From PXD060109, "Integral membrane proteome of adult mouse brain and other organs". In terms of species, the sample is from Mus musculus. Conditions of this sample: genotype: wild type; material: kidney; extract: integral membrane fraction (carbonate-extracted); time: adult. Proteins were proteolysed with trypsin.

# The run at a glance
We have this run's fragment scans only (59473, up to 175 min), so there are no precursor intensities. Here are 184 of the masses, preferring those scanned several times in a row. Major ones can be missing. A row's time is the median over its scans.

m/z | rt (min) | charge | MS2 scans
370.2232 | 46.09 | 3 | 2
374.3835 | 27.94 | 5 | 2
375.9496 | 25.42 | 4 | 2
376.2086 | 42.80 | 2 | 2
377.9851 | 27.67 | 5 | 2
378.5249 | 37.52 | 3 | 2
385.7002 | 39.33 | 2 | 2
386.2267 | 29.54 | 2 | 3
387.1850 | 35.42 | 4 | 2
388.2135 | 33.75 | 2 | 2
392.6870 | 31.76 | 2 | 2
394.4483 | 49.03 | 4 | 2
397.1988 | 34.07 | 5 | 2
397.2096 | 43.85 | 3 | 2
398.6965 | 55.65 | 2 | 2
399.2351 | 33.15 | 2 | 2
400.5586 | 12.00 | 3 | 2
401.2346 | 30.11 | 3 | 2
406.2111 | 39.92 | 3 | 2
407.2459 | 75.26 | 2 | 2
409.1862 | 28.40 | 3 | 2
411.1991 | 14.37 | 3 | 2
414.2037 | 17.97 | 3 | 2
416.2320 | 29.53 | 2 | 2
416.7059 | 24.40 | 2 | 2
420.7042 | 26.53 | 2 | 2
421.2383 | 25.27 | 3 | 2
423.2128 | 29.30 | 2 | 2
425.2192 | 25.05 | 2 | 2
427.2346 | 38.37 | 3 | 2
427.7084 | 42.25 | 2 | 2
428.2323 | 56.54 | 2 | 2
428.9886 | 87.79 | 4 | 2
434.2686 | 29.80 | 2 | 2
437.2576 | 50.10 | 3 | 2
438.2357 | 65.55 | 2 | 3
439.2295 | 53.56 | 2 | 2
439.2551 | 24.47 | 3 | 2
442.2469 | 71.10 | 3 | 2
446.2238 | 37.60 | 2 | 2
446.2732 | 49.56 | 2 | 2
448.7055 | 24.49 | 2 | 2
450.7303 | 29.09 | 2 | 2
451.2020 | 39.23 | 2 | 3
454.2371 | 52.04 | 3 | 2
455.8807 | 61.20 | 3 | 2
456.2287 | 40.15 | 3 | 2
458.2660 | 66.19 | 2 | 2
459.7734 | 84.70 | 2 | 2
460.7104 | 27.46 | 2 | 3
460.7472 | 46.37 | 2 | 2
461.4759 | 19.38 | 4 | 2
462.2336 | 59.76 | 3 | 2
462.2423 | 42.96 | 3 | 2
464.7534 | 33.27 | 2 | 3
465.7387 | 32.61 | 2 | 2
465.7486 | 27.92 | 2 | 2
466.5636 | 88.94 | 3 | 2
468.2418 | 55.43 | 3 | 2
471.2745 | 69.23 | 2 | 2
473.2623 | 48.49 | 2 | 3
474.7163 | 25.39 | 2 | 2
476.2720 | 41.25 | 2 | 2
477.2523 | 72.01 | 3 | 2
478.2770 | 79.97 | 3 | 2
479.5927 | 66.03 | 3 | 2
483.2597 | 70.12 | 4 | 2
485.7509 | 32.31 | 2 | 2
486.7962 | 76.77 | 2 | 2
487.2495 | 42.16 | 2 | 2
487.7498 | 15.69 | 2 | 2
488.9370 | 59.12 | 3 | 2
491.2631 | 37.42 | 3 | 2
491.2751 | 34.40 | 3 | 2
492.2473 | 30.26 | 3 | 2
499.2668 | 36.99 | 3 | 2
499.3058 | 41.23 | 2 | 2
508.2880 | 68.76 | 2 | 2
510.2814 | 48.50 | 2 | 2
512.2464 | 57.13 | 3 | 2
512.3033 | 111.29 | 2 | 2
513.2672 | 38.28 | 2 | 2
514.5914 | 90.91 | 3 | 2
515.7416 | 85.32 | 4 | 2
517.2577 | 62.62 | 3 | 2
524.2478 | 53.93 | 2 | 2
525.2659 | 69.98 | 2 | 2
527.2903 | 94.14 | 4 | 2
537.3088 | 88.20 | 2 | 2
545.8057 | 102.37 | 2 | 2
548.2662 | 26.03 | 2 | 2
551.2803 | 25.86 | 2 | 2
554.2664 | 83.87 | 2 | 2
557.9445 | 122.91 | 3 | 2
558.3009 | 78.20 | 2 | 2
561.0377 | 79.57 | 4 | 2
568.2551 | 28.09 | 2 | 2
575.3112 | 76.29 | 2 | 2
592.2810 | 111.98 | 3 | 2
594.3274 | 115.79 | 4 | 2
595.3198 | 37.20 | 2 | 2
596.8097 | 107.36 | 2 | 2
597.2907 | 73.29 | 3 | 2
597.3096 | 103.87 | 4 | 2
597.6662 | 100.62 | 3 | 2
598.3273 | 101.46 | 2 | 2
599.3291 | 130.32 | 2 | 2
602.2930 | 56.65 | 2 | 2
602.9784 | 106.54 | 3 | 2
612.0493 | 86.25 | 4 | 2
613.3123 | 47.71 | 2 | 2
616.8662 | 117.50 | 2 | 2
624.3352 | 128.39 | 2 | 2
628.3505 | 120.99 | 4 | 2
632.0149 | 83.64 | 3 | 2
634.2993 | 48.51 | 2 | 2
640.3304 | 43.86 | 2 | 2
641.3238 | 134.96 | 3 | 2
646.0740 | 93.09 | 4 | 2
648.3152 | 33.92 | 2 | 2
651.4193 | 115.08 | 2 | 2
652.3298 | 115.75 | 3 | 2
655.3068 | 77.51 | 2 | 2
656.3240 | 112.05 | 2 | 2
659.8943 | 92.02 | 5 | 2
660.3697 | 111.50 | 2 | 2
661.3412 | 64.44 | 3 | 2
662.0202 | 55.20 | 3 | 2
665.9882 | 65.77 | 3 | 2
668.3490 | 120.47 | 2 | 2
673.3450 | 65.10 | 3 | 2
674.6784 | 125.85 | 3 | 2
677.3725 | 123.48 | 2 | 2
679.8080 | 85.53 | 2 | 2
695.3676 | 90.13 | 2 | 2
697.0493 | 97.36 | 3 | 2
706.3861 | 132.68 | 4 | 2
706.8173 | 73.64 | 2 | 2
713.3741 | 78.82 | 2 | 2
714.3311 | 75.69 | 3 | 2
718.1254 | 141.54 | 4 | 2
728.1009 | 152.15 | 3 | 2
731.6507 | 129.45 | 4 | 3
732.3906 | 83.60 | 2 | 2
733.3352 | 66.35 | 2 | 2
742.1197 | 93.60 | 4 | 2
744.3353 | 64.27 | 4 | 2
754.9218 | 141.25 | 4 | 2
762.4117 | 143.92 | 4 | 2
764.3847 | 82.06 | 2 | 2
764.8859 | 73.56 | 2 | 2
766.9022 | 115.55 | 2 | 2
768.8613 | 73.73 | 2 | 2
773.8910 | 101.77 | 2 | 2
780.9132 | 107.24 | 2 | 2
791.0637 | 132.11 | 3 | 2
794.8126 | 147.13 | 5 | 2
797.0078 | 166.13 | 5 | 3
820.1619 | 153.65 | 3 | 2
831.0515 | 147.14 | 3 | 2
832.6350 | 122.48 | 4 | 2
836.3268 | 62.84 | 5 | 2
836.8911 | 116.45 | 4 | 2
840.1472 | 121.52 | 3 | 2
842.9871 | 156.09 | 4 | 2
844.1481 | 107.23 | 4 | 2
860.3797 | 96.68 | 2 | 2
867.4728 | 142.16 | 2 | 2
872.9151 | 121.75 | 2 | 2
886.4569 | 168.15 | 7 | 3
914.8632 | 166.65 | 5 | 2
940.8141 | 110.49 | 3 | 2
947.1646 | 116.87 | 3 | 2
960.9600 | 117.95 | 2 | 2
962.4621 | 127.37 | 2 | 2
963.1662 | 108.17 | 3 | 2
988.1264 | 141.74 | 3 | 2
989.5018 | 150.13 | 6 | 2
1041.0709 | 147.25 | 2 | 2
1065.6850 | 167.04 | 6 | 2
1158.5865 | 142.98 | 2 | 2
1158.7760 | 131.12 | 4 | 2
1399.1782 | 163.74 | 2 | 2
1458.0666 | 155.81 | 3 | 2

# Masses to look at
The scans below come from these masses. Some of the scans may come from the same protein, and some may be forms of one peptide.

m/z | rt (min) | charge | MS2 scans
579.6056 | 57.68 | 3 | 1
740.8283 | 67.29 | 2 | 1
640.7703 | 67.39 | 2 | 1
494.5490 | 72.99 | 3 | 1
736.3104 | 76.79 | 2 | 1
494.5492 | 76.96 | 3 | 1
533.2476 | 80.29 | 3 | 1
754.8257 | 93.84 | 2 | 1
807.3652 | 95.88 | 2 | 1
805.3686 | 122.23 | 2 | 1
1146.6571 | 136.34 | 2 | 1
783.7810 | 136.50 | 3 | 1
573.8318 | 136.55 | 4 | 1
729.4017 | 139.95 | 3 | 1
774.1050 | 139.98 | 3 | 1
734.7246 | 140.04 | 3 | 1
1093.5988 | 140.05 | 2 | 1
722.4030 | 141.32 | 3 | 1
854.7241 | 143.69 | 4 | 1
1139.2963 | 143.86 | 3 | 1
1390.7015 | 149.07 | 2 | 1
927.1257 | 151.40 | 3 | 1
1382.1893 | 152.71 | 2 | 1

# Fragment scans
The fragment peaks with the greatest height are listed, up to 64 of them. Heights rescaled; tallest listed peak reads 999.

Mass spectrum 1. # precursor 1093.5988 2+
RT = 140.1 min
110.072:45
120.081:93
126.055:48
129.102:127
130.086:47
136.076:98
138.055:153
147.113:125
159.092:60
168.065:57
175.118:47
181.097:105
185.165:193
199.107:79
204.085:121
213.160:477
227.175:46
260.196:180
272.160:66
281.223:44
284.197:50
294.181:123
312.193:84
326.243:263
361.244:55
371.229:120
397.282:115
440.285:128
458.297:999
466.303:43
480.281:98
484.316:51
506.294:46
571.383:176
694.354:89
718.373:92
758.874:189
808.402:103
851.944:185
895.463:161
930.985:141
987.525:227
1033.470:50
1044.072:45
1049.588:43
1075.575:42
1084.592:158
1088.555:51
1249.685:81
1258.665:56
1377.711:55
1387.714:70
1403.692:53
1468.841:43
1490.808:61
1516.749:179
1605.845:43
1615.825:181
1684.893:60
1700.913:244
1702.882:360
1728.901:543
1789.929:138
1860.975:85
Peaks accounted for: y1-H2O (129.102), y1-NH3 (130.086), y1 (147.113), int PT-H2O (181.097), a2 (185.165), int PT (199.107), b2 (213.160), int LL (227.175), y2 (260.196), int LAS (272.160), int LPT-H2O (294.181), int LPT (312.193), b3 (326.243), y3 (361.244), b4 (397.282), y4-H2O (440.285), y4 (458.297), b5-H2O (466.303), b5 (484.316), y5 (571.383), y15++ (851.944), y16++ (895.463), y17++ (930.985), y18++ (987.525), y19++ (1044.072), precursor-H2O++ (1084.592), b10 (1088.555), y11 (1249.685), b12 (1258.665), y12 (1377.711), b13 (1387.714), y13 (1490.808), b14 (1516.749), y14 (1605.845), b15 (1615.825), y15-H2O (1684.893), a16 (1700.913), y15 (1702.882), b16 (1728.901), y16 (1789.929), y17 (1860.975)
Interpretation: VLLASPDLQEAVEEVLPTLK plus a sodium ion in place of a proton (+21.982 Da), site not determined, very likely, 90%

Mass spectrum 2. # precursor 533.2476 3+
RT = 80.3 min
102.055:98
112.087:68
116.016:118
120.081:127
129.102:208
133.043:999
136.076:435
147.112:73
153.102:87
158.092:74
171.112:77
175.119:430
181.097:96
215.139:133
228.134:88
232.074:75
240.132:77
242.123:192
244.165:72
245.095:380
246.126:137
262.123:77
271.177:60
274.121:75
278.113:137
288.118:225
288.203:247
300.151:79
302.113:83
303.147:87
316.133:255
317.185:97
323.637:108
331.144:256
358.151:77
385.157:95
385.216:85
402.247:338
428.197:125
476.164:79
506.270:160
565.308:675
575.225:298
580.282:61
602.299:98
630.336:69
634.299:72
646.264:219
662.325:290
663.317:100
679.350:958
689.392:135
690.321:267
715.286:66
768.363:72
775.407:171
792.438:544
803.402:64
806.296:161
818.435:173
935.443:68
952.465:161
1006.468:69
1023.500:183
Peaks accounted for: Imm-R-NH3 (112.087), Imm-C(cam) (133.043), Imm-Y (136.076), b2-H2O (153.102), y1-NH3 (158.092), b2 (171.112), y1 (175.119), int LN (228.134), int AC[Carbamidomethyl] (232.074), int PM[Oxidation] (245.095), int C[Carbamidomethyl]L-CO (246.126), y2-NH3 (271.177), int C[Carbamidomethyl]L (274.121), int NY (278.113), y2 (288.203), a3 (303.147), int PM[Oxidation]A (316.133), b3 (331.144), y3-NH3 (385.216), y3 (402.247), b4 (428.197), int C[Carbamidomethyl]PM[Oxidation]A (476.164), y4 (565.308), b5 (575.225), y10-CH4SO++ (602.299), y10++ (634.299), b6 (646.264), y5-NH3 (662.325), y5 (679.350), y6-NH3 (775.407), y6 (792.438), b7 (806.296), y7-NH3 (935.443), y7 (952.465), y8-NH3 (1006.468), y8 (1023.500)
Interpretation: LGC[Carbamidomethyl]PM[Oxidation]AC[Carbamidomethyl]LNYNIR, near certain, 99%

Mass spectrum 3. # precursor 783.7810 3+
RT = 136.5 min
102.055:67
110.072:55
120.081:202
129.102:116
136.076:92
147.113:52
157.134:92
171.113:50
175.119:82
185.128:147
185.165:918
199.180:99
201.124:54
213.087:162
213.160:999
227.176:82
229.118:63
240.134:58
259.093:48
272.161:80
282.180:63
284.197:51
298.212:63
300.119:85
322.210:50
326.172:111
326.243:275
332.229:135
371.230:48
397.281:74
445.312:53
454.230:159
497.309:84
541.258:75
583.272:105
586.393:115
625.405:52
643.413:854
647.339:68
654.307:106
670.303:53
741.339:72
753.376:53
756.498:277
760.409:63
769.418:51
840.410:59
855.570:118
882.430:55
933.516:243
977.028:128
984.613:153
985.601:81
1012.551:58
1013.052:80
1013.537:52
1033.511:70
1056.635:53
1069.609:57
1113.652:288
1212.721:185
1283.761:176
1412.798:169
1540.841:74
Relative to scan 1, the neutral mass is about 163.14 Da heavier. Recurring here: that scan's b2, b3, b4 and y1. Shifted by that mass, divided by the ion's charge: scan 1's y11 to 1412.798 (y12 here), y15++ to 933.516 (y16++ here), y16++ to 977.028 (y17++ here), y17++ to 1012.551 (y18++ here).
Peaks accounted for: Imm-E (102.055), y1-H2O (129.102), y1 (147.113), int LA-CO (157.134), int AV (171.113), int LA (185.128), a2 (185.165), int LL-CO (199.180), int DL-CO (201.124), int PD (213.087), b2 (213.160), int LL (227.176), int DL (229.118), int EE (259.093), int LAS (272.161), int LLA (298.212), int SPD (300.119), y5++ (322.210), int PDL (326.172), b3 (326.243), y2 (332.229), b4 (397.281), y3 (445.312), int PDLQ (454.230), int PTLK[Carbamidomethyl] (497.309), int PDLQE (583.272), y5-H2O (625.405), y5 (643.413), int PDLQEA (654.307), y6 (756.498), y7 (855.570), y16++ (933.516), y17++ (977.028), y8 (984.613), y18++ (1012.551), y18++ iso1 (1013.052), y9 (1113.652), y10 (1212.721), y11 (1283.761), y12 (1412.798)
Interpretation: VLLASPDLQEAVEEVLPTLK[Carbamidomethyl]K, very likely, 90%

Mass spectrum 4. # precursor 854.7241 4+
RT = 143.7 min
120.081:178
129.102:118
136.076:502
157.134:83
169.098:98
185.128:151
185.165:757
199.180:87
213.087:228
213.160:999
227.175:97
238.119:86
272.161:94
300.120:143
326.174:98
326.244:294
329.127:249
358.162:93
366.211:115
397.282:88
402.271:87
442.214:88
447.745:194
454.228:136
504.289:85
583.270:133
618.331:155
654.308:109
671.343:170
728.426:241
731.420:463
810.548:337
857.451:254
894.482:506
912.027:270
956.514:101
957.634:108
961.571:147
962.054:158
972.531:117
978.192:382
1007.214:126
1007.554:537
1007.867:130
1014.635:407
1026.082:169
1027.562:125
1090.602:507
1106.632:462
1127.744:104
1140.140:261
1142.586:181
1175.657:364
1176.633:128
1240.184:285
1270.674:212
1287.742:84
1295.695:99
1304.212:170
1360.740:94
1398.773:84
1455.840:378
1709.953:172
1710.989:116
Relative to scan 3, the neutral mass is about 1066.55 Da heavier. Recurring here: that scan's b2, b3 and b4. Shifted by that mass: scan 3's y2 to 1398.773 (y12 here), y5 to 1709.953 (y15 here).
Peaks accounted for: Imm-F (120.081), Imm-Y (136.076), int LA-CO (157.134), int LA (185.128), a2 (185.165), int LL-CO (199.180), int PD (213.087), b2 (213.160), int LL (227.175), int LAS (272.161), int SPD (300.120), b3 (326.244), int VEE (358.162), b4 (397.282), int PDLQ (454.228), int PDLQE (583.270), int PDLQEA (654.308), y5 (671.343), y7 (857.451), y16++ (912.027), y8 (956.514), y17++ (961.571), y26+++ (978.192), y27+++ (1007.214), y18++ (1026.082), y9 (1027.562), y19++ (1090.602), y20++ (1140.140), y10 (1142.586), y21++ (1175.657), y22++ (1240.184), y11 (1270.674), y23-NH3++ (1295.695), y23++ (1304.212), y24++ (1360.740), y12 (1398.773), y15 (1709.953)
Interpretation: VLLASPDLQEAVEEVLPTLKKDAVSVFYVSR, near certain, 99%
Probable co-eluting peptide: HAQPALLYLVPAC[Carbamidomethyl]IGFPVLVALAK/3 at m/z 854.49, with y4 (402.271), b7 (731.420), y8 (810.548), b8 (894.482), y10 (1014.635), b10 (1106.632), y14 (1455.840)

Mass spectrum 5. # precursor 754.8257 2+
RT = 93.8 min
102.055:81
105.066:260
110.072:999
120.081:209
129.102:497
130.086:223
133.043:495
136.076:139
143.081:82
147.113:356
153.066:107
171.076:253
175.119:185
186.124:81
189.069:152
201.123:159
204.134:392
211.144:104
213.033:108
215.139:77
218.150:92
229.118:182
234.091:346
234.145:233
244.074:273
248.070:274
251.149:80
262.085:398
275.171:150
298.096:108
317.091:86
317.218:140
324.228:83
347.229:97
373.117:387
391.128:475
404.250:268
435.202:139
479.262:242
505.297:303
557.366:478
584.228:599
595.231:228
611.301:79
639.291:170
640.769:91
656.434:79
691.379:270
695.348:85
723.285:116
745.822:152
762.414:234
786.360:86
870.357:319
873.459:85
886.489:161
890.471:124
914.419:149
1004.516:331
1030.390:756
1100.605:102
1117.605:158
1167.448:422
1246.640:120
Peaks accounted for: Imm-H (110.072), Imm-F (120.081), y1-H2O (129.102), y1-NH3 (130.086), Imm-C(cam) (133.043), y1 (147.113), a2 (201.123), y2 (218.150), b2 (229.118), y3 (275.171), y4 (435.202), b4 (479.262), y9++ (584.228), y5 (595.231), a5 (611.301), b5 (639.291), y10++ (640.769), y6 (723.285), precursor-H2O++ (745.822), b6 (786.360), y7 (870.357), b7 (914.419), y8 (1030.390), y9 (1167.448)
Interpretation: [Formyl]-SLLHC[Carbamidomethyl]FQC[Carbamidomethyl]C[Carbamidomethyl]GAK, likely, 80%; alternatively S[Formyl]LLHC[Carbamidomethyl]FQC[Carbamidomethyl]C[Carbamidomethyl]GAK, long shot, 5%; alternatively another sequence or form, long shot, 15%
The fragments leave the site open.

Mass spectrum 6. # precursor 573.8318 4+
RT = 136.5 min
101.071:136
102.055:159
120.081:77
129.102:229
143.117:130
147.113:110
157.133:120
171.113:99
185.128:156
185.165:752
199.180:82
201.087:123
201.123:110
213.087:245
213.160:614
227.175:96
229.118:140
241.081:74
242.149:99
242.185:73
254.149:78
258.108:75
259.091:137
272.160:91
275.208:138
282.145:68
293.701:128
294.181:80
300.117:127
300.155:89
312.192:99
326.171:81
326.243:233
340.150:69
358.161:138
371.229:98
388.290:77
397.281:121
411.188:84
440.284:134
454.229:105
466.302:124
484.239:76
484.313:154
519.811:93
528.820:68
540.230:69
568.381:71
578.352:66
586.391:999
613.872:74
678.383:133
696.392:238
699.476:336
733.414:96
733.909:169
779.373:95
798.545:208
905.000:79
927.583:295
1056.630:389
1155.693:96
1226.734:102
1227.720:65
Against scan 3, this peptide measures about 57.02 Da lighter. The peaks in common include that scan's b2, b3, b4 and y1. Moved by the same mass, divided by the ion's charge: scan 3's y2 to 275.208, y3 to 388.290, y5 to 586.391, y5++ to 293.701, y6 to 699.476.
Peaks accounted for: Imm-Q (101.071), Imm-E (102.055), y1-H2O (129.102), int AV-CO (143.117), y1 (147.113), int LA-CO (157.133), int AV (171.113), int LA (185.128), a2 (185.165), int LL-CO (199.180), int EA (201.087), int DL-CO (201.123), int PD (213.087), b2 (213.160), int LL (227.175), int DL (229.118), int EE-H2O (241.081), int LQ (242.149), int LK (242.185), int LAS-H2O (254.149), int QE (258.108), int EE (259.091), int LAS (272.160), y2 (275.208), int EAV-H2O (282.145), y5++ (293.701), int LPT-H2O (294.181), int SPD (300.117), int EAV (300.155), int LPT (312.192), int PDL (326.171), b3 (326.243), int VEE-H2O (340.150), int VEE (358.161), y3 (388.290), b4 (397.281), int PTLK (440.284), int PDLQ (454.229), b5-H2O (466.302), b5 (484.313), y9-H2O++ (519.811), y9++ (528.820), y5-H2O (568.381), y10++ (578.352), y5 (586.391), y11++ (613.872), b7 (696.392), y6 (699.476), y13-H2O++ (733.414), y13-NH3++ (733.909), y7 (798.545), y16++ (905.000), y8 (927.583), y9 (1056.630), y10 (1155.693), y11 (1226.734)
Interpretation: VLLASPDLQEAVEEVLPTLKK, near certain, 99%

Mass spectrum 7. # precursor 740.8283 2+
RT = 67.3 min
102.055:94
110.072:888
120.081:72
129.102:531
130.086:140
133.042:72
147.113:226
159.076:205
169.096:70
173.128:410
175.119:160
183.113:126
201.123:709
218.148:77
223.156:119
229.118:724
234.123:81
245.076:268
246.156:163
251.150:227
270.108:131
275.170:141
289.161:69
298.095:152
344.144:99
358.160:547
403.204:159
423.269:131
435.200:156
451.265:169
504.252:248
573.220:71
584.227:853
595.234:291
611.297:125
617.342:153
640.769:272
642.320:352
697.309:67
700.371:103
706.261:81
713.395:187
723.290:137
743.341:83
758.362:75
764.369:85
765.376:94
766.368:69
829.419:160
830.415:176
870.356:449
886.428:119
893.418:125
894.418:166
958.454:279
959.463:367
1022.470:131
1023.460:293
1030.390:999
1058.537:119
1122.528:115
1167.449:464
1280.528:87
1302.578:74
Peaks accounted for: Imm-H (110.072), Imm-F (120.081), y1-H2O (129.102), y1-NH3 (130.086), Imm-C(cam) (133.042), y1 (147.113), a2 (173.128), b2-H2O (183.113), b2 (201.123), y2 (218.148), int LH-CO (223.156), int LH (251.150), y3 (275.170), int HC[Carbamidomethyl] (298.095), a4 (423.269), y4 (435.200), b4 (451.265), int HC[Carbamidomethyl]FQ (573.220), y9++ (584.227), y5 (595.234), b5 (611.297), y10++ (640.769), y11++ (697.309), y6-NH3 (706.261), y6 (723.290), b6 (758.362), y7 (870.356), b7 (886.428), y8 (1030.390), y9 (1167.449), y10 (1280.528)
Interpretation: SLLHC[Carbamidomethyl]FQC[Carbamidomethyl]C[Carbamidomethyl]GAK, near certain, 99%
Probable co-eluting peptide: IDEVEEM[Oxidation]LTNNR/2 at m/z 739.84, with y1 (175.119), b2 (229.118), y2 (289.161), b3 (358.160), y3 (403.204), y4 (504.252), y6 (764.369), y7 (893.418)

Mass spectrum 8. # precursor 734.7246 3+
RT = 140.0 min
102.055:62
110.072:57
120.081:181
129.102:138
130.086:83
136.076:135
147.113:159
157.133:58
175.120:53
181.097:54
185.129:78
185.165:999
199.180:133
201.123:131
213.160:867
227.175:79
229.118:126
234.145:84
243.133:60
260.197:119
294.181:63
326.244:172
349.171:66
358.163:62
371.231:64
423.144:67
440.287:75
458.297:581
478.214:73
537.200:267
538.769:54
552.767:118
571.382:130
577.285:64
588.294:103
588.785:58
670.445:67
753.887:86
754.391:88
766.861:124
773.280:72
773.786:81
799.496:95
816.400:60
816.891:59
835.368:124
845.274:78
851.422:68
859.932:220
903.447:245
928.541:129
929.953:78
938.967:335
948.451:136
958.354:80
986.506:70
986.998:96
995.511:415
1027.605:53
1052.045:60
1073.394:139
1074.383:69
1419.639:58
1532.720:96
Against scan 1, the neutral mass is about 15.97 Da heavier. Recurring here: that scan's b2, b3, y1, y2, y4 and y5. Moved by the same mass, divided by the ion's charge: that scan's b14 to 1532.720, y15++ to 859.932, y16++ to 903.447, y17++ to 938.967, y18++ to 995.511.
Peaks accounted for: Imm-E (102.055), y1-H2O (129.102), y1-NH3 (130.086), y1 (147.113), int LA-CO (157.133), int LA (185.129), a2 (185.165), int LL-CO (199.180), int VE-CO (201.123), b2 (213.160), int LL (227.175), int VE (229.118), y2 (260.197), b3 (326.244), int VEE (358.163), y4-H2O (440.287), y4 (458.297), y5 (571.382), y6 (670.445), y7 (799.496), y15-NH3++ (851.422), y15++ (859.932), y16++ (903.447), y8 (928.541), y17-H2O++ (929.953), y17++ (938.967), y18-H2O++ (986.506), y18-NH3++ (986.998), y18++ (995.511), y9 (1027.605), y19++ (1052.045), b14 (1532.720)
Interpretation: VLLASPDLQEAVEEVLPTLK and a calcium ion in place of two protons (+37.947 Da), position not fixed by the fragments, very likely, 90%

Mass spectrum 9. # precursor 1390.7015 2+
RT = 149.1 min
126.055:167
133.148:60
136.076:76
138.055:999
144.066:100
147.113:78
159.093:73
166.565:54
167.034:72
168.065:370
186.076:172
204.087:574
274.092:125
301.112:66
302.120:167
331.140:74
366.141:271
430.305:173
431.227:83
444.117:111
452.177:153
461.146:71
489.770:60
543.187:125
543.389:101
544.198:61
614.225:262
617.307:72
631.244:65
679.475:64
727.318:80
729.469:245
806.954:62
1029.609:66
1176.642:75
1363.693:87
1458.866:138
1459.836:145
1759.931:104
Peaks accounted for: Imm-Y (136.076), y1 (147.113), Imm-W (159.093), b3 (301.112), y4 (430.305), int PAYV (431.227), b4-NH3 (444.117), b4 (461.146), b5-NH3 (543.187), y5 (543.389), b6-NH3 (614.225), int PAYVW (617.307), b7-NH3 (727.318), y6 (729.469), y12 (1458.866)
Interpretation: QGDC[Carbamidomethyl]VALFMGNEPAYVWIWLGLLK, very likely, 90%

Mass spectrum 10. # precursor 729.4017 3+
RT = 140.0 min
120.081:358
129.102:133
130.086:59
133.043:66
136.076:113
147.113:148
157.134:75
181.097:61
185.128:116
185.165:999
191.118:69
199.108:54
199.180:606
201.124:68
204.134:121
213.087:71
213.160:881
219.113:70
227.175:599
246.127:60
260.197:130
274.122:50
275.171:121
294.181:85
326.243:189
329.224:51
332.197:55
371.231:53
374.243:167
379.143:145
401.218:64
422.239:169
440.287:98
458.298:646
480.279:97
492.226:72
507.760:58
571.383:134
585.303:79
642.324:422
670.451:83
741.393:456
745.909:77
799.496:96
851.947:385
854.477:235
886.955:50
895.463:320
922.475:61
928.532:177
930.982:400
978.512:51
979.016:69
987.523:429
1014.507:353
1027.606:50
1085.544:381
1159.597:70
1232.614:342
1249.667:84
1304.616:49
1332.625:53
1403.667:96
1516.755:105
Same neutral mass as scan 1, at another charge and at about the same time. Shared peaks include scan 1's y2, y4, y5, y11, y15++, y16++, y17++ and y18++.
Peaks accounted for: y1-H2O (129.102), y1-NH3 (130.086), y1 (147.113), int LA-CO (157.134), int PT-H2O (181.097), int LA (185.128), a2 (185.165), int PT (199.108), int LL-CO (199.180), int PD (213.087), b2 (213.160), int LL (227.175), y2 (260.197), b3 (326.243), y4-H2O (440.287), y4 (458.298), y5 (571.383), y6 (670.451), y13++ (745.909), y7 (799.496), y15++ (851.947), y16-NH3++ (886.955), y16++ (895.463), y17-NH3++ (922.475), y8 (928.532), y17++ (930.982), y18-H2O++ (978.512), y18-NH3++ (979.016), y18++ (987.523), y9 (1027.606), b11 (1159.597), y11 (1249.667), b14 (1516.755)
Interpretation: VLLASPDLQEAVEEVLPTLK with a sodium ion in place of a proton (+21.982 Da) (unlocalised), very likely, 90%

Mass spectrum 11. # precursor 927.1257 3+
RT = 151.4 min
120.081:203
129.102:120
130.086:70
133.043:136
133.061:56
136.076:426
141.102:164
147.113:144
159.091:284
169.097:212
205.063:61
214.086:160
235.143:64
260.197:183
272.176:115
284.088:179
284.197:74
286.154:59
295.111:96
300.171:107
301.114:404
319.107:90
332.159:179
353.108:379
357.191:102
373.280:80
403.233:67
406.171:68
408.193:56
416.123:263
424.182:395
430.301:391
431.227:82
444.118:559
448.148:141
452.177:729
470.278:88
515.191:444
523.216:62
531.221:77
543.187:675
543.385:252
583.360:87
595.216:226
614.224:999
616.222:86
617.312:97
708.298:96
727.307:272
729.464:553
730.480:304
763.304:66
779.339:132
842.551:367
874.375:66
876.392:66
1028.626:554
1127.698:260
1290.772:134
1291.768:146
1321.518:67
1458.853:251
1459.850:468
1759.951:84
Relative to scan 9, the neutral mass is about 1.03 Da lighter. The peaks in common include that scan's y1, y4, y5, y6 and y12.
Peaks accounted for: Imm-F (120.081), y1-H2O (129.102), y1-NH3 (130.086), Imm-C(cam) (133.043), Imm-Y (136.076), int PA-CO (141.102), y1 (147.113), Imm-W (159.091), int PA (169.097), int M[Oxidation]G (205.063), y2 (260.197), int WI-CO (272.176), b3 (284.088), int VAL (284.197), int VW (286.154), int FM[Oxidation] (295.111), int WI (300.171), int GNE (301.114), int M[Oxidation]GN (319.107), int PAY (332.159), int WLG (357.191), y3 (373.280), int LFM[Oxidation] (408.193), a4 (416.123), y4 (430.301), int PAYV (431.227), b4 (444.118), int M[Oxidation]GNE (448.148), int IWLG (470.278), a5 (515.191), b5 (543.187), y5 (543.385), b6 (614.224), int PAYVW (617.312), b7 (727.307), y6 (729.464), y7 (842.551), b8 (874.375), y8 (1028.626), y9 (1127.698), b12 (1321.518), y12 (1458.853)
Interpretation: [Gln->pyro-Glu]-QGDC[Carbamidomethyl]VALFM[Oxidation]GNEPAYVWIWLGLLK, near certain, 99%

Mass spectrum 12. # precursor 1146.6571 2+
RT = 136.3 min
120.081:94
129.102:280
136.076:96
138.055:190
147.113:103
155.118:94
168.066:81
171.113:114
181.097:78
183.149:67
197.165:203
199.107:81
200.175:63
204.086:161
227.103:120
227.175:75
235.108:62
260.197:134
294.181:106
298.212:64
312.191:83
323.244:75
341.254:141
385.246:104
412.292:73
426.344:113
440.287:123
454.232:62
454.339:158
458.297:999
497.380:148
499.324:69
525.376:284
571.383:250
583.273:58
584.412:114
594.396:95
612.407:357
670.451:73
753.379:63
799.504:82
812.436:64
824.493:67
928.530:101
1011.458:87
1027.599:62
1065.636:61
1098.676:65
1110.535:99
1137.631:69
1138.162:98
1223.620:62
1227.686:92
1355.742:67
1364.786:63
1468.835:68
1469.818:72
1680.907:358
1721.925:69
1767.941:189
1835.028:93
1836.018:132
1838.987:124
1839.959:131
Relative to scan 8, the neutral mass is about 90.15 Da heavier. Recurring here: scan 8's y1, y2, y4, y5, y6, y7, y8 and y9.
Peaks accounted for: y1-H2O (129.102), y1 (147.113), int AV (171.113), int PT-H2O (181.097), int PT (199.107), a2 (200.175), int LL (227.175), y2 (260.197), int LPT-H2O (294.181), int LLA (298.212), int LPT (312.191), b3-H2O (323.244), b3 (341.254), int LLAS (385.246), a4 (426.344), y4-H2O (440.287), int PDLQ (454.232), b4 (454.339), y4 (458.297), a5 (497.380), b5 (525.376), y5 (571.383), int PDLQE (583.273), a6 (584.412), b6-H2O (594.396), b6 (612.407), y6 (670.451), y7 (799.504), b8 (824.493), y8 (928.530), y9 (1027.599), b10 (1065.636), precursor-NH3++ (1138.162), y11 (1227.686), y12 (1355.742), b13 (1364.786), y13 (1468.835), y15 (1680.907), b16 (1721.925), y16 (1767.941), b17 (1835.028), b17 iso1 (1836.018), y17 (1838.987)
Interpretation: KVLLASPDLQEAVEEVLPTLK, near certain, 99%

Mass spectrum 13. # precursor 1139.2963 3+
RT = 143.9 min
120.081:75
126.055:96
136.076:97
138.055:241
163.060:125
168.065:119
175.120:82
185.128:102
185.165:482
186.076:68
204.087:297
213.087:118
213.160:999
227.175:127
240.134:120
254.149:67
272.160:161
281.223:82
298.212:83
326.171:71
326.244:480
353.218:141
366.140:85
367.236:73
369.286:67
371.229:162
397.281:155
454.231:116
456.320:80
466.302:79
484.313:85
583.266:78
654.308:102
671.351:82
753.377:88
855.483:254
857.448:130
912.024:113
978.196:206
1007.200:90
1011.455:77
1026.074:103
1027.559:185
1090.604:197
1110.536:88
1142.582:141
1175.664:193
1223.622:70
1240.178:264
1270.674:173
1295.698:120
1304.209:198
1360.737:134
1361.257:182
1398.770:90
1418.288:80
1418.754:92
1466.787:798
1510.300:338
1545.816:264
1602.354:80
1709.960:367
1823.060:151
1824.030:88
The same neutral mass as scan 4, in a different charge state and at about the same time. Recurring here: scan 4's y15, y16++, y18++, y19++, y21++, y22++, y23++ and y24++.
Peaks accounted for: Imm-F (120.081), Imm-Y (136.076), y1 (175.120), int LA (185.128), a2 (185.165), int PD (213.087), b2 (213.160), int LL (227.175), int LAS-H2O (254.149), int LAS (272.160), int LLA (298.212), int PDL (326.171), b3 (326.244), a4 (369.286), b4 (397.281), int PDLQ (454.231), a5 (456.320), b5-H2O (466.302), b5 (484.313), int PDLQEA (654.308), y5 (671.351), y15++ (855.483), y7 (857.448), y16++ (912.024), y18++ (1026.074), y9 (1027.559), y19++ (1090.604), y10 (1142.582), y21++ (1175.664), y22++ (1240.178), y11 (1270.674), y23-NH3++ (1295.698), y23++ (1304.209), y24++ (1360.737), y12 (1398.770), y26++ (1466.787), y27++ (1510.300), y28++ (1545.816), y29++ (1602.354), y15 (1709.960), y16 (1823.060)
Interpretation: VLLASPDLQEAVEEVLPTLKKDAVSVFYVSR, near certain, 99%

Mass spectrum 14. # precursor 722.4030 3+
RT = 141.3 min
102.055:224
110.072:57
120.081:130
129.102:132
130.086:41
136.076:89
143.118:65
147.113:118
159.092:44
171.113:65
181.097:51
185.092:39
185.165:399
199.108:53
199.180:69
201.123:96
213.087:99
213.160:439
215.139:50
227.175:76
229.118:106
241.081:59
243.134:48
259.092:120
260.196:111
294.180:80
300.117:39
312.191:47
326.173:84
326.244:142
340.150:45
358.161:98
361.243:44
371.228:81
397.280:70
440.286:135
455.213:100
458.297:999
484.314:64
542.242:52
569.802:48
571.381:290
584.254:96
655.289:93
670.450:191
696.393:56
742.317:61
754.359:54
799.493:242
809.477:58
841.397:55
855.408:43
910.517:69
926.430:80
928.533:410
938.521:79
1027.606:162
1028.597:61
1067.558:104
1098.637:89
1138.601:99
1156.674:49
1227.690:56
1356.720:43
Compared with scan 1, the neutral mass is about 21.00 Da lighter. The peaks in common include that scan's b3, b4, b5, y1, y2, y3, y4 and y5. Shifted by that mass: scan 1's b10 to 1067.558, y12 to 1356.720.
Peaks accounted for: Imm-E (102.055), y1-H2O (129.102), y1-NH3 (130.086), int AV-CO (143.118), y1 (147.113), int AV (171.113), int PT-H2O (181.097), int SP (185.092), a2 (185.165), int PT (199.108), int LL-CO (199.180), int DL-CO (201.123), int PD (213.087), b2 (213.160), int TL (215.139), int LL (227.175), int DL (229.118), int Q[Deamidated]E-H2O (241.081), int LQ[Deamidated] (243.134), int Q[Deamidated]E (259.092), y2 (260.196), int LPT-H2O (294.180), int SPD (300.117), int LPT (312.191), int PDL (326.173), b3 (326.244), int DLQ[Deamidated] (358.161), y3 (361.243), b4 (397.280), y4-H2O (440.286), int PDLQ[Deamidated] (455.213), y4 (458.297), b5 (484.314), y5 (571.381), int PDLQ[Deamidated]E (584.254), int PDLQ[Deamidated]EA (655.289), y6 (670.450), b7 (696.393), y7 (799.493), b8 (809.477), y8-H2O (910.517), y8 (928.533), b9 (938.521), y9 (1027.606), b10 (1067.558), y10 (1098.637), b11 (1138.601), y11 (1227.690), y12 (1356.720)
Interpretation: VLLASPDLQ[Deamidated]EAVEEVLPTLK, near certain, 99%

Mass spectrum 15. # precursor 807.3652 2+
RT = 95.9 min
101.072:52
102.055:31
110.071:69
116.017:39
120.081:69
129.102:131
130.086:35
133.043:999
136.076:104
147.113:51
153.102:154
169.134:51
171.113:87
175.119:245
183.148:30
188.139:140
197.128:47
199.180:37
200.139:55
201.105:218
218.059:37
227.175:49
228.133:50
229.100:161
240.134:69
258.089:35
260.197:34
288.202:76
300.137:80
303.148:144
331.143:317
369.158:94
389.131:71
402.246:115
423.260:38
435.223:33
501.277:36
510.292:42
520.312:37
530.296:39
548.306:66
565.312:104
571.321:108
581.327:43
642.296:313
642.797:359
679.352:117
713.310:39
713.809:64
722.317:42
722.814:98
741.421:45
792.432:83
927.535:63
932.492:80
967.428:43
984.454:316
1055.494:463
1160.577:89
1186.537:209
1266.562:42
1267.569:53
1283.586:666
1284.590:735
Peaks accounted for: -
Interpretation: none found

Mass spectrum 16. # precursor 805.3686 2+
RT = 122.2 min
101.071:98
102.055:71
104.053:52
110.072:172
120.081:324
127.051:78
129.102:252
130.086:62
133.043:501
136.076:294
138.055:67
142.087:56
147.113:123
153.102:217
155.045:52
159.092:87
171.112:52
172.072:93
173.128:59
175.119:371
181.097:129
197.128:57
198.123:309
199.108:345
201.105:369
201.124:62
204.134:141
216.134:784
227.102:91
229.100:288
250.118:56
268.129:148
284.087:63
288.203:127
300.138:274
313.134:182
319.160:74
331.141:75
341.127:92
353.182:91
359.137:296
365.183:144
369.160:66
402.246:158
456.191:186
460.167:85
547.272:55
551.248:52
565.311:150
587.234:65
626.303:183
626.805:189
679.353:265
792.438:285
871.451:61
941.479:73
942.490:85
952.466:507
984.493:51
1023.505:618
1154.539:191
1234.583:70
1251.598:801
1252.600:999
Compared with scan 2, this peptide measures about 12.00 Da heavier. The peaks in common include scan 2's y1, y2, y3, y4, y5, y6, y7 and y8. Shifted by that mass: that scan's b5 to 587.234.
Peaks accounted for: Imm-M (104.053), Imm-C(cam) (133.043), Imm-Y (136.076), b1 (142.087), a2 (171.112), y1 (175.119), b2-H2O (181.097), b2 (199.108), int PM-CO (201.105), int PM (229.100), y2 (288.203), int PMA (300.138), a3 (331.141), b3-H2O (341.127), b3 (359.137), y3 (402.246), b4 (456.191), int C[Carbamidomethyl]PMA (460.167), y4 (565.311), b5 (587.234), y10++ (626.303), y10++ iso1 (626.805), y5 (679.353), y6 (792.438), y7 (952.466), y8 (1023.505), y9 (1154.539), y10 (1251.598), y10 iso1 (1252.600)
Interpretation: [Formyl]-LGC[Carbamidomethyl]PMAC[Carbamidomethyl]LNYNIR, very likely, 85%; alternatively another sequence or form, long shot, 15%

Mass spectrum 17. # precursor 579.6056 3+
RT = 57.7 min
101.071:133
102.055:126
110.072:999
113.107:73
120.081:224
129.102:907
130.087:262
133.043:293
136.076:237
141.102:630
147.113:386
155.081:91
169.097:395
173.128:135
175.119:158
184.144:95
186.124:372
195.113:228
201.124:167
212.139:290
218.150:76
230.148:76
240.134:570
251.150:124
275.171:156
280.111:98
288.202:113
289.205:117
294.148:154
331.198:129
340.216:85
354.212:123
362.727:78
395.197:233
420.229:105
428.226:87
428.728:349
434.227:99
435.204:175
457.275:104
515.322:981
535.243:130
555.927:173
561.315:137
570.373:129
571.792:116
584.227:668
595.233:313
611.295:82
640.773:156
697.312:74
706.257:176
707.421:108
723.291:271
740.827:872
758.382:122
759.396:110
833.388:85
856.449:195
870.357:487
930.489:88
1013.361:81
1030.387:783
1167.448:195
Relative to scan 7, the neutral mass is about 256.15 Da heavier. Recurring here: scan 7's y5, y6, y7, y8, y9, y9++, y10++ and y11++. Shifted by that mass: scan 7's b2 to 457.275 (b4 here), b4 to 707.421 (b6 here).
Peaks accounted for: Imm-Q (101.071), Imm-H (110.072), b2-H2O++ (120.081), y1-H2O (129.102), y1-NH3 (130.087), Imm-C(cam) (133.043), y1 (147.113), y2-NH3 (201.124), y2 (218.150), b2-NH3 (240.134), int LH (251.150), y3 (275.171), b6++ (354.212), b7++ (434.227), y4 (435.204), b4 (457.275), y13+++ (555.927), b9++ (571.792), y9++ (584.227), y5 (595.233), y10++ (640.773), y11++ (697.312), y6-NH3 (706.257), b6 (707.421), y6 (723.291), y12++ (740.827), y13++ (833.388), y7 (870.357), y8-NH3 (1013.361), y8 (1030.387), y9 (1167.448)
Interpretation: AK[Carbamidomethyl]SLLHC[Carbamidomethyl]FQC[Carbamidomethyl]C[Carbamidomethyl]GAK, likely, 70%; alternatively [Carbamidomethyl]-AKSLLHC[Carbamidomethyl]FQC[Carbamidomethyl]C[Carbamidomethyl]GAK, long shot, 5%; alternatively another sequence or form, long shot, 25%
The fragments leave the site open.

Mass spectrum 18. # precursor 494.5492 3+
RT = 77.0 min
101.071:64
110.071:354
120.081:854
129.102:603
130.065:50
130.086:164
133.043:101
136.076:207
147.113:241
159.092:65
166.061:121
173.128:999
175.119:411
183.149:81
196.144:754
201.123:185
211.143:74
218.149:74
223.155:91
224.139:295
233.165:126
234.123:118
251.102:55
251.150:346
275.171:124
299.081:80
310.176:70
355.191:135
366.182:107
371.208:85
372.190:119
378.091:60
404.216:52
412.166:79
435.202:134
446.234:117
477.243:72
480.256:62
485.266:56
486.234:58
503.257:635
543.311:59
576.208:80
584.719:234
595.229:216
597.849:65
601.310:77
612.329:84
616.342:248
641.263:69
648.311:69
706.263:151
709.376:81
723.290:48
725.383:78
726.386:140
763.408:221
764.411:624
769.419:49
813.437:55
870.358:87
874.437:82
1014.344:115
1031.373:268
Against scan 7, this peptide measures about 0.98 Da heavier. Shared peaks include that scan's b2, y1, y2, y3, y4 and y5. Moved by the same mass, divided by the ion's charge: scan 7's y8 to 1031.373, y9++ to 584.719, y10++ to 641.263.
Peaks accounted for: Imm-H (110.071), Imm-F (120.081), y1-H2O (129.102), y1-NH3 (130.086), Imm-C(cam) (133.043), y1 (147.113), a2 (173.128), b2 (201.123), y2 (218.149), y3 (275.171), int C[Carbamidomethyl]C[Carbamidomethyl]G (378.091), y4 (435.202), y9-NH3++ (576.208), y9++ (584.719), y5 (595.229), y10++ (641.263), y8-NH3 (1014.344), y8 (1031.373)
Interpretation: SLLHC[Carbamidomethyl]FQ[Deamidated]C[Carbamidomethyl]C[Carbamidomethyl]GAK, toss-up, 55%; alternatively another sequence or form, toss-up, 45%

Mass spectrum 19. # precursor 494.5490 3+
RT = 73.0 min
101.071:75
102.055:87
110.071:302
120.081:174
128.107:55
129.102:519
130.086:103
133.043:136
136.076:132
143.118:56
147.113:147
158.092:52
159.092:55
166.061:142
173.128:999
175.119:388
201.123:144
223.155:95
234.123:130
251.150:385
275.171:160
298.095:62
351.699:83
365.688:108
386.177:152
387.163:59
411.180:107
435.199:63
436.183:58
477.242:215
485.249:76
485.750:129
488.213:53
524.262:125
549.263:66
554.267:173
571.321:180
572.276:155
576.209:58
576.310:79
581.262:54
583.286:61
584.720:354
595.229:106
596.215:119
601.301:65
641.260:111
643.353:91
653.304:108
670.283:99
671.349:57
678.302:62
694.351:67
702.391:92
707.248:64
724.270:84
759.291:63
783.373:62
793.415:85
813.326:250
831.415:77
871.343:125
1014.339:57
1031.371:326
Compared with scan 7, this peptide measures about 0.98 Da heavier. The peaks in common include scan 7's b2, y1, y3, y4 and y5. Shifted by that mass, divided by the ion's charge: that scan's y6 to 724.270, y7 to 871.343, y8 to 1031.371, y9++ to 584.720, y10++ to 641.260.
Peaks accounted for: Imm-H (110.071), Imm-F (120.081), y1-H2O (129.102), y1-NH3 (130.086), Imm-C(cam) (133.043), y1 (147.113), a2 (173.128), b2 (201.123), y3 (275.171), int LHC[Carbamidomethyl] (411.180), y4 (435.199), int LLHC[Carbamidomethyl] (524.262), y9-NH3++ (576.209), y9++ (584.720), y5 (595.229), y10++ (641.260), y6-NH3 (707.248), y6 (724.270), y7 (871.343), y8-NH3 (1014.339), y8 (1031.371)
Interpretation: SLLHC[Carbamidomethyl]FQ[Deamidated]C[Carbamidomethyl]C[Carbamidomethyl]GAK, near certain, 98%

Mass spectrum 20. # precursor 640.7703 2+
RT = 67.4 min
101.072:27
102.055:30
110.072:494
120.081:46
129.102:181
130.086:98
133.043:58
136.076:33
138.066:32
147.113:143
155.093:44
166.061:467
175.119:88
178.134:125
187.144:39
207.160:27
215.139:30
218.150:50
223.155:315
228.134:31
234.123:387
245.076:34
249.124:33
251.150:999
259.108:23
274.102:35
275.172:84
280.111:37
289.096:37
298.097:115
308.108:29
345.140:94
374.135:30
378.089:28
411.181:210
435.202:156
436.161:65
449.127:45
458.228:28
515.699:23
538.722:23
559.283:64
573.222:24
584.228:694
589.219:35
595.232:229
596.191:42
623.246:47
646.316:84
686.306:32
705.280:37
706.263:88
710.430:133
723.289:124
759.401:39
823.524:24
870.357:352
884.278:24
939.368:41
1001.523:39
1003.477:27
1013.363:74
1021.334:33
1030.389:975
Against scan 7, this peptide measures about 200.12 Da lighter. Shared peaks include that scan's y2, y3, y4, y5, y6, y7, y8 and y9++. Moved by the same mass: that scan's b4 to 251.150 (b2 here), b5 to 411.181 (b3 here), b7 to 686.306 (b5 here).
Peaks accounted for: Imm-Q (101.072), Imm-H (110.072), Imm-F (120.081), y1-H2O (129.102), y1-NH3 (130.086), Imm-C(cam) (133.043), y1 (147.113), y2 (218.150), a2 (223.155), b2 (251.150), y3 (275.172), int C[Carbamidomethyl]F-CO (280.111), int QC[Carbamidomethyl] (289.096), int HC[Carbamidomethyl] (298.097), int C[Carbamidomethyl]F (308.108), int C[Carbamidomethyl]C[Carbamidomethyl]G (378.089), b3 (411.181), y4 (435.202), int QC[Carbamidomethyl]C[Carbamidomethyl] (449.127), y8++ (515.699), int HC[Carbamidomethyl]FQ (573.222), y9++ (584.228), y5 (595.232), int C[Carbamidomethyl]FQC[Carbamidomethyl] (596.191), b5 (686.306), y6-NH3 (706.263), y6 (723.289), y7 (870.357), y8-NH3 (1013.363), y8 (1030.389)
Interpretation: LHC[Carbamidomethyl]FQC[Carbamidomethyl]C[Carbamidomethyl]GAK, near certain, 99%

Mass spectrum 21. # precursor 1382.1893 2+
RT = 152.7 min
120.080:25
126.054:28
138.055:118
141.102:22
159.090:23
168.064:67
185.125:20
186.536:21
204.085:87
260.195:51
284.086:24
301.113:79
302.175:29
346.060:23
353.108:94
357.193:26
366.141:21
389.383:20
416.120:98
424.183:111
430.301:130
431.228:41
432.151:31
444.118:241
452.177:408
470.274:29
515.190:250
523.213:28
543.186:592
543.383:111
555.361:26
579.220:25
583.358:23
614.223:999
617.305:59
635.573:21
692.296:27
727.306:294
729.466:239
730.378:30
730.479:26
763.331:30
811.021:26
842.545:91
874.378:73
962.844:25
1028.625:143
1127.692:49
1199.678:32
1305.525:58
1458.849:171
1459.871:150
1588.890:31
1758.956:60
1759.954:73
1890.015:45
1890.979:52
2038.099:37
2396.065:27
Against scan 11, this peptide measures about 15.99 Da lighter. Recurring here: that scan's y2, y4, y5, y6, y7, y8, y9 and y12. Shifted by that mass: that scan's b12 to 1305.525.
Peaks accounted for: Imm-F (120.080), Imm-W (159.090), y2 (260.195), b3 (284.086), int GNE (301.113), int WLG (357.193), a4 (416.120), y4 (430.301), int PAYV (431.228), int GDC[Carbamidomethyl]V (432.151), b4 (444.118), int IWLG (470.274), a5 (515.190), b5 (543.186), y5 (543.383), b6 (614.223), int PAYVW (617.305), b7 (727.306), y6 (729.466), y7 (842.545), b8 (874.378), y8 (1028.625), y9 (1127.692), b12 (1305.525), y12 (1458.849), y15 (1758.956), y15 iso1 (1759.954), y16 (1890.015)
Interpretation: [Gln->pyro-Glu]-QGDC[Carbamidomethyl]VALFMGNEPAYVWIWLGLLK, near certain, 99%

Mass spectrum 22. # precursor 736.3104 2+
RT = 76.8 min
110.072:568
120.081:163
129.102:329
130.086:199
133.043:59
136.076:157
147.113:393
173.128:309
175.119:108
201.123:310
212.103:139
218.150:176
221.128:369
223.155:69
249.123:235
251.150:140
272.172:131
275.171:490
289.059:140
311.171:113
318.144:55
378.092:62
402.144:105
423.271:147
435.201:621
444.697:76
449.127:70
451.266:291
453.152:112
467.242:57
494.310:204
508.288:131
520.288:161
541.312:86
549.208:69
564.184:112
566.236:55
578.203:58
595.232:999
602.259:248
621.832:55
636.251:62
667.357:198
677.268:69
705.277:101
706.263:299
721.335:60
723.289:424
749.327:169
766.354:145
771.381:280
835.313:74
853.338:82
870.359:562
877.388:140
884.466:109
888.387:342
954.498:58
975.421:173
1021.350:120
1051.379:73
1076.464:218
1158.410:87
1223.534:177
Compared with scan 7, this peptide measures about 9.04 Da lighter. The peaks in common include scan 7's b4, y1, y2, y3, y4, y5, y6 and y7. Shifted by that mass: scan 7's b5 to 602.259, b6 to 749.327, b7 to 877.388, y8 to 1021.350, y9 to 1158.410.
Peaks accounted for: Imm-H (110.072), Imm-F (120.081), y1-H2O (129.102), y1-NH3 (130.086), Imm-C(cam) (133.043), y1 (147.113), a2 (173.128), b2 (201.123), y2 (218.150), int LH-CO (223.155), int LH (251.150), y3 (275.171), int HC[Trioxidation] (289.059), int C[Carbamidomethyl]C[Carbamidomethyl]G (378.092), int LHC[Trioxidation] (402.144), a4 (423.271), y4 (435.201), int QC[Carbamidomethyl]C[Carbamidomethyl] (449.127), b4 (451.266), int LHC[Trioxidation]F (549.208), int HC[Trioxidation]FQ (564.184), y5-NH3 (578.203), y5 (595.232), b5 (602.259), y10++ (636.251), y6-NH3 (706.263), a6 (721.335), y6 (723.289), b6 (749.327), y7-NH3 (853.338), y7 (870.359), b7 (877.388), y8 (1021.350), y9 (1158.410)
Interpretation: SLLHC[Trioxidation]FQC[Carbamidomethyl]C[Carbamidomethyl]GAK, very likely, 90%

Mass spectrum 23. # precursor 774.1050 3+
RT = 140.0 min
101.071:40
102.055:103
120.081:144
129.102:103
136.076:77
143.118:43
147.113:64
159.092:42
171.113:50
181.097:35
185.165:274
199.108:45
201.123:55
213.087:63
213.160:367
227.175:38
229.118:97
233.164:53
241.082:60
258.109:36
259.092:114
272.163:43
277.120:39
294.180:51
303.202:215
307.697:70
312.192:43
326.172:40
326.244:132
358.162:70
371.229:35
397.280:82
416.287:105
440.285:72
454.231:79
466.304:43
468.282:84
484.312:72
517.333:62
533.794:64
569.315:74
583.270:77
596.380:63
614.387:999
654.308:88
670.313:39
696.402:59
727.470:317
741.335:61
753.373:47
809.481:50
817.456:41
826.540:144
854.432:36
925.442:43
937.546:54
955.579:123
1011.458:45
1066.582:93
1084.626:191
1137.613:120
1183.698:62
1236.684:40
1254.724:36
Against scan 6, the neutral mass is about 28.00 Da heavier. Shared peaks include scan 6's b2, b3, b4, b5 and y1. Moved by the same mass, divided by the ion's charge: that scan's y2 to 303.202, y3 to 416.287, y5 to 614.387, y5++ to 307.697, y6 to 727.470.
Peaks accounted for: Imm-Q (101.071), Imm-E (102.055), y1-H2O (129.102), int AV-CO (143.118), y1 (147.113), int AV (171.113), int PT-H2O (181.097), a2 (185.165), int PT (199.108), int DL-CO (201.123), int PD (213.087), b2 (213.160), int LL (227.175), int DL (229.118), int EE-H2O (241.082), int QE (258.109), int EE (259.092), int LPT-H2O (294.180), y2 (303.202), y5++ (307.697), int LPT (312.192), int PDL (326.172), b3 (326.244), int VEE (358.162), int TLK[Formyl] (371.229), b4 (397.280), y3 (416.287), int PDLQ (454.231), b5-H2O (466.304), int PTLK[Formyl] (468.282), b5 (484.312), y4 (517.333), int PDLQE (583.270), y5-H2O (596.380), y5 (614.387), int PDLQEA (654.308), y6 (727.470), b8 (809.481), y7 (826.540), y8 (955.579), b10 (1066.582), y9 (1084.626), b11 (1137.613), y10 (1183.698), b12 (1236.684), y11 (1254.724)
Interpretation: VLLASPDLQEAVEEVLPTLK[Formyl]K, very likely, 90%

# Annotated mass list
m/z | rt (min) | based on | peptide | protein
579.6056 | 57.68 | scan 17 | AK[Carbamidomethyl]SLLHC[Carbamidomethyl]FQC[Carbamidomethyl]C[Carbamidomethyl]GAK (uncertain) | Slc27a2, if the peptide is right
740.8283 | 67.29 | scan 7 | SLLHC[Carbamidomethyl]FQC[Carbamidomethyl]C[Carbamidomethyl]GAK | Slc27a2
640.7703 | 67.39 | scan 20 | LHC[Carbamidomethyl]FQC[Carbamidomethyl]C[Carbamidomethyl]GAK | Slc27a2
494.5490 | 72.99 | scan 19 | SLLHC[Carbamidomethyl]FQ[Deamidated]C[Carbamidomethyl]C[Carbamidomethyl]GAK | Slc27a2
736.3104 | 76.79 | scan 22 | SLLHC[Trioxidation]FQC[Carbamidomethyl]C[Carbamidomethyl]GAK | Slc27a2
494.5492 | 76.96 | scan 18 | SLLHC[Carbamidomethyl]FQ[Deamidated]C[Carbamidomethyl]C[Carbamidomethyl]GAK (uncertain) | Slc27a2, if the peptide is right
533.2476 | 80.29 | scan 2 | LGC[Carbamidomethyl]PM[Oxidation]AC[Carbamidomethyl]LNYNIR | Slc27a2
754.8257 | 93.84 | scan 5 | [Formyl]-SLLHC[Carbamidomethyl]FQC[Carbamidomethyl]C[Carbamidomethyl]GAK (site uncertain) | Slc27a2
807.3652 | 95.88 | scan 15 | unknown | -
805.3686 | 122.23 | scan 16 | [Formyl]-LGC[Carbamidomethyl]PMAC[Carbamidomethyl]LNYNIR | Slc27a2
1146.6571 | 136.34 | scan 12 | KVLLASPDLQEAVEEVLPTLK | Slc27a2
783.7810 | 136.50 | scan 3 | VLLASPDLQEAVEEVLPTLK[Carbamidomethyl]K | Slc27a2
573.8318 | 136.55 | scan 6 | VLLASPDLQEAVEEVLPTLKK | Slc27a2
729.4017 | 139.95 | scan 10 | VLLASPDLQEAVEEVLPTLK and a sodium ion in place of a proton (+21.982 Da), position not fixed by the fragments | Slc27a2
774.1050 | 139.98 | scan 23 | VLLASPDLQEAVEEVLPTLK[Formyl]K | Slc27a2
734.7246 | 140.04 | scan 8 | VLLASPDLQEAVEEVLPTLK, carrying a calcium ion in place of two protons (+37.947 Da) at an undetermined site | Slc27a2
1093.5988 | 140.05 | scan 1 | VLLASPDLQEAVEEVLPTLK and a sodium ion in place of a proton (+21.982 Da), position not fixed by the fragments | Slc27a2
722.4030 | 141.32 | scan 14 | VLLASPDLQ[Deamidated]EAVEEVLPTLK | Slc27a2
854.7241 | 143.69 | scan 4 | VLLASPDLQEAVEEVLPTLKKDAVSVFYVSR | Slc27a2
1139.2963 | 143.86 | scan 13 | VLLASPDLQEAVEEVLPTLKKDAVSVFYVSR | Slc27a2
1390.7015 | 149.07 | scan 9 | QGDC[Carbamidomethyl]VALFMGNEPAYVWIWLGLLK | Slc27a2
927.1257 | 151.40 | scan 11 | [Gln->pyro-Glu]-QGDC[Carbamidomethyl]VALFM[Oxidation]GNEPAYVWIWLGLLK | Slc27a2
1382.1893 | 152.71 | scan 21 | [Gln->pyro-Glu]-QGDC[Carbamidomethyl]VALFMGNEPAYVWIWLGLLK | Slc27a2

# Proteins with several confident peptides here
- Scans 1, 2, 3, 4, 5, 6, 7, 8, 9, 10, 11, 12, 13, 14, 16, 19, 20, 21, 22 and 23: 8 peptides of Long-chain fatty acid transport protein 2 (Slc27a2, O35488). These scans cover residues 103-139 and 142-184 of its 620 residues. Scans 17 and 18 may belong here too.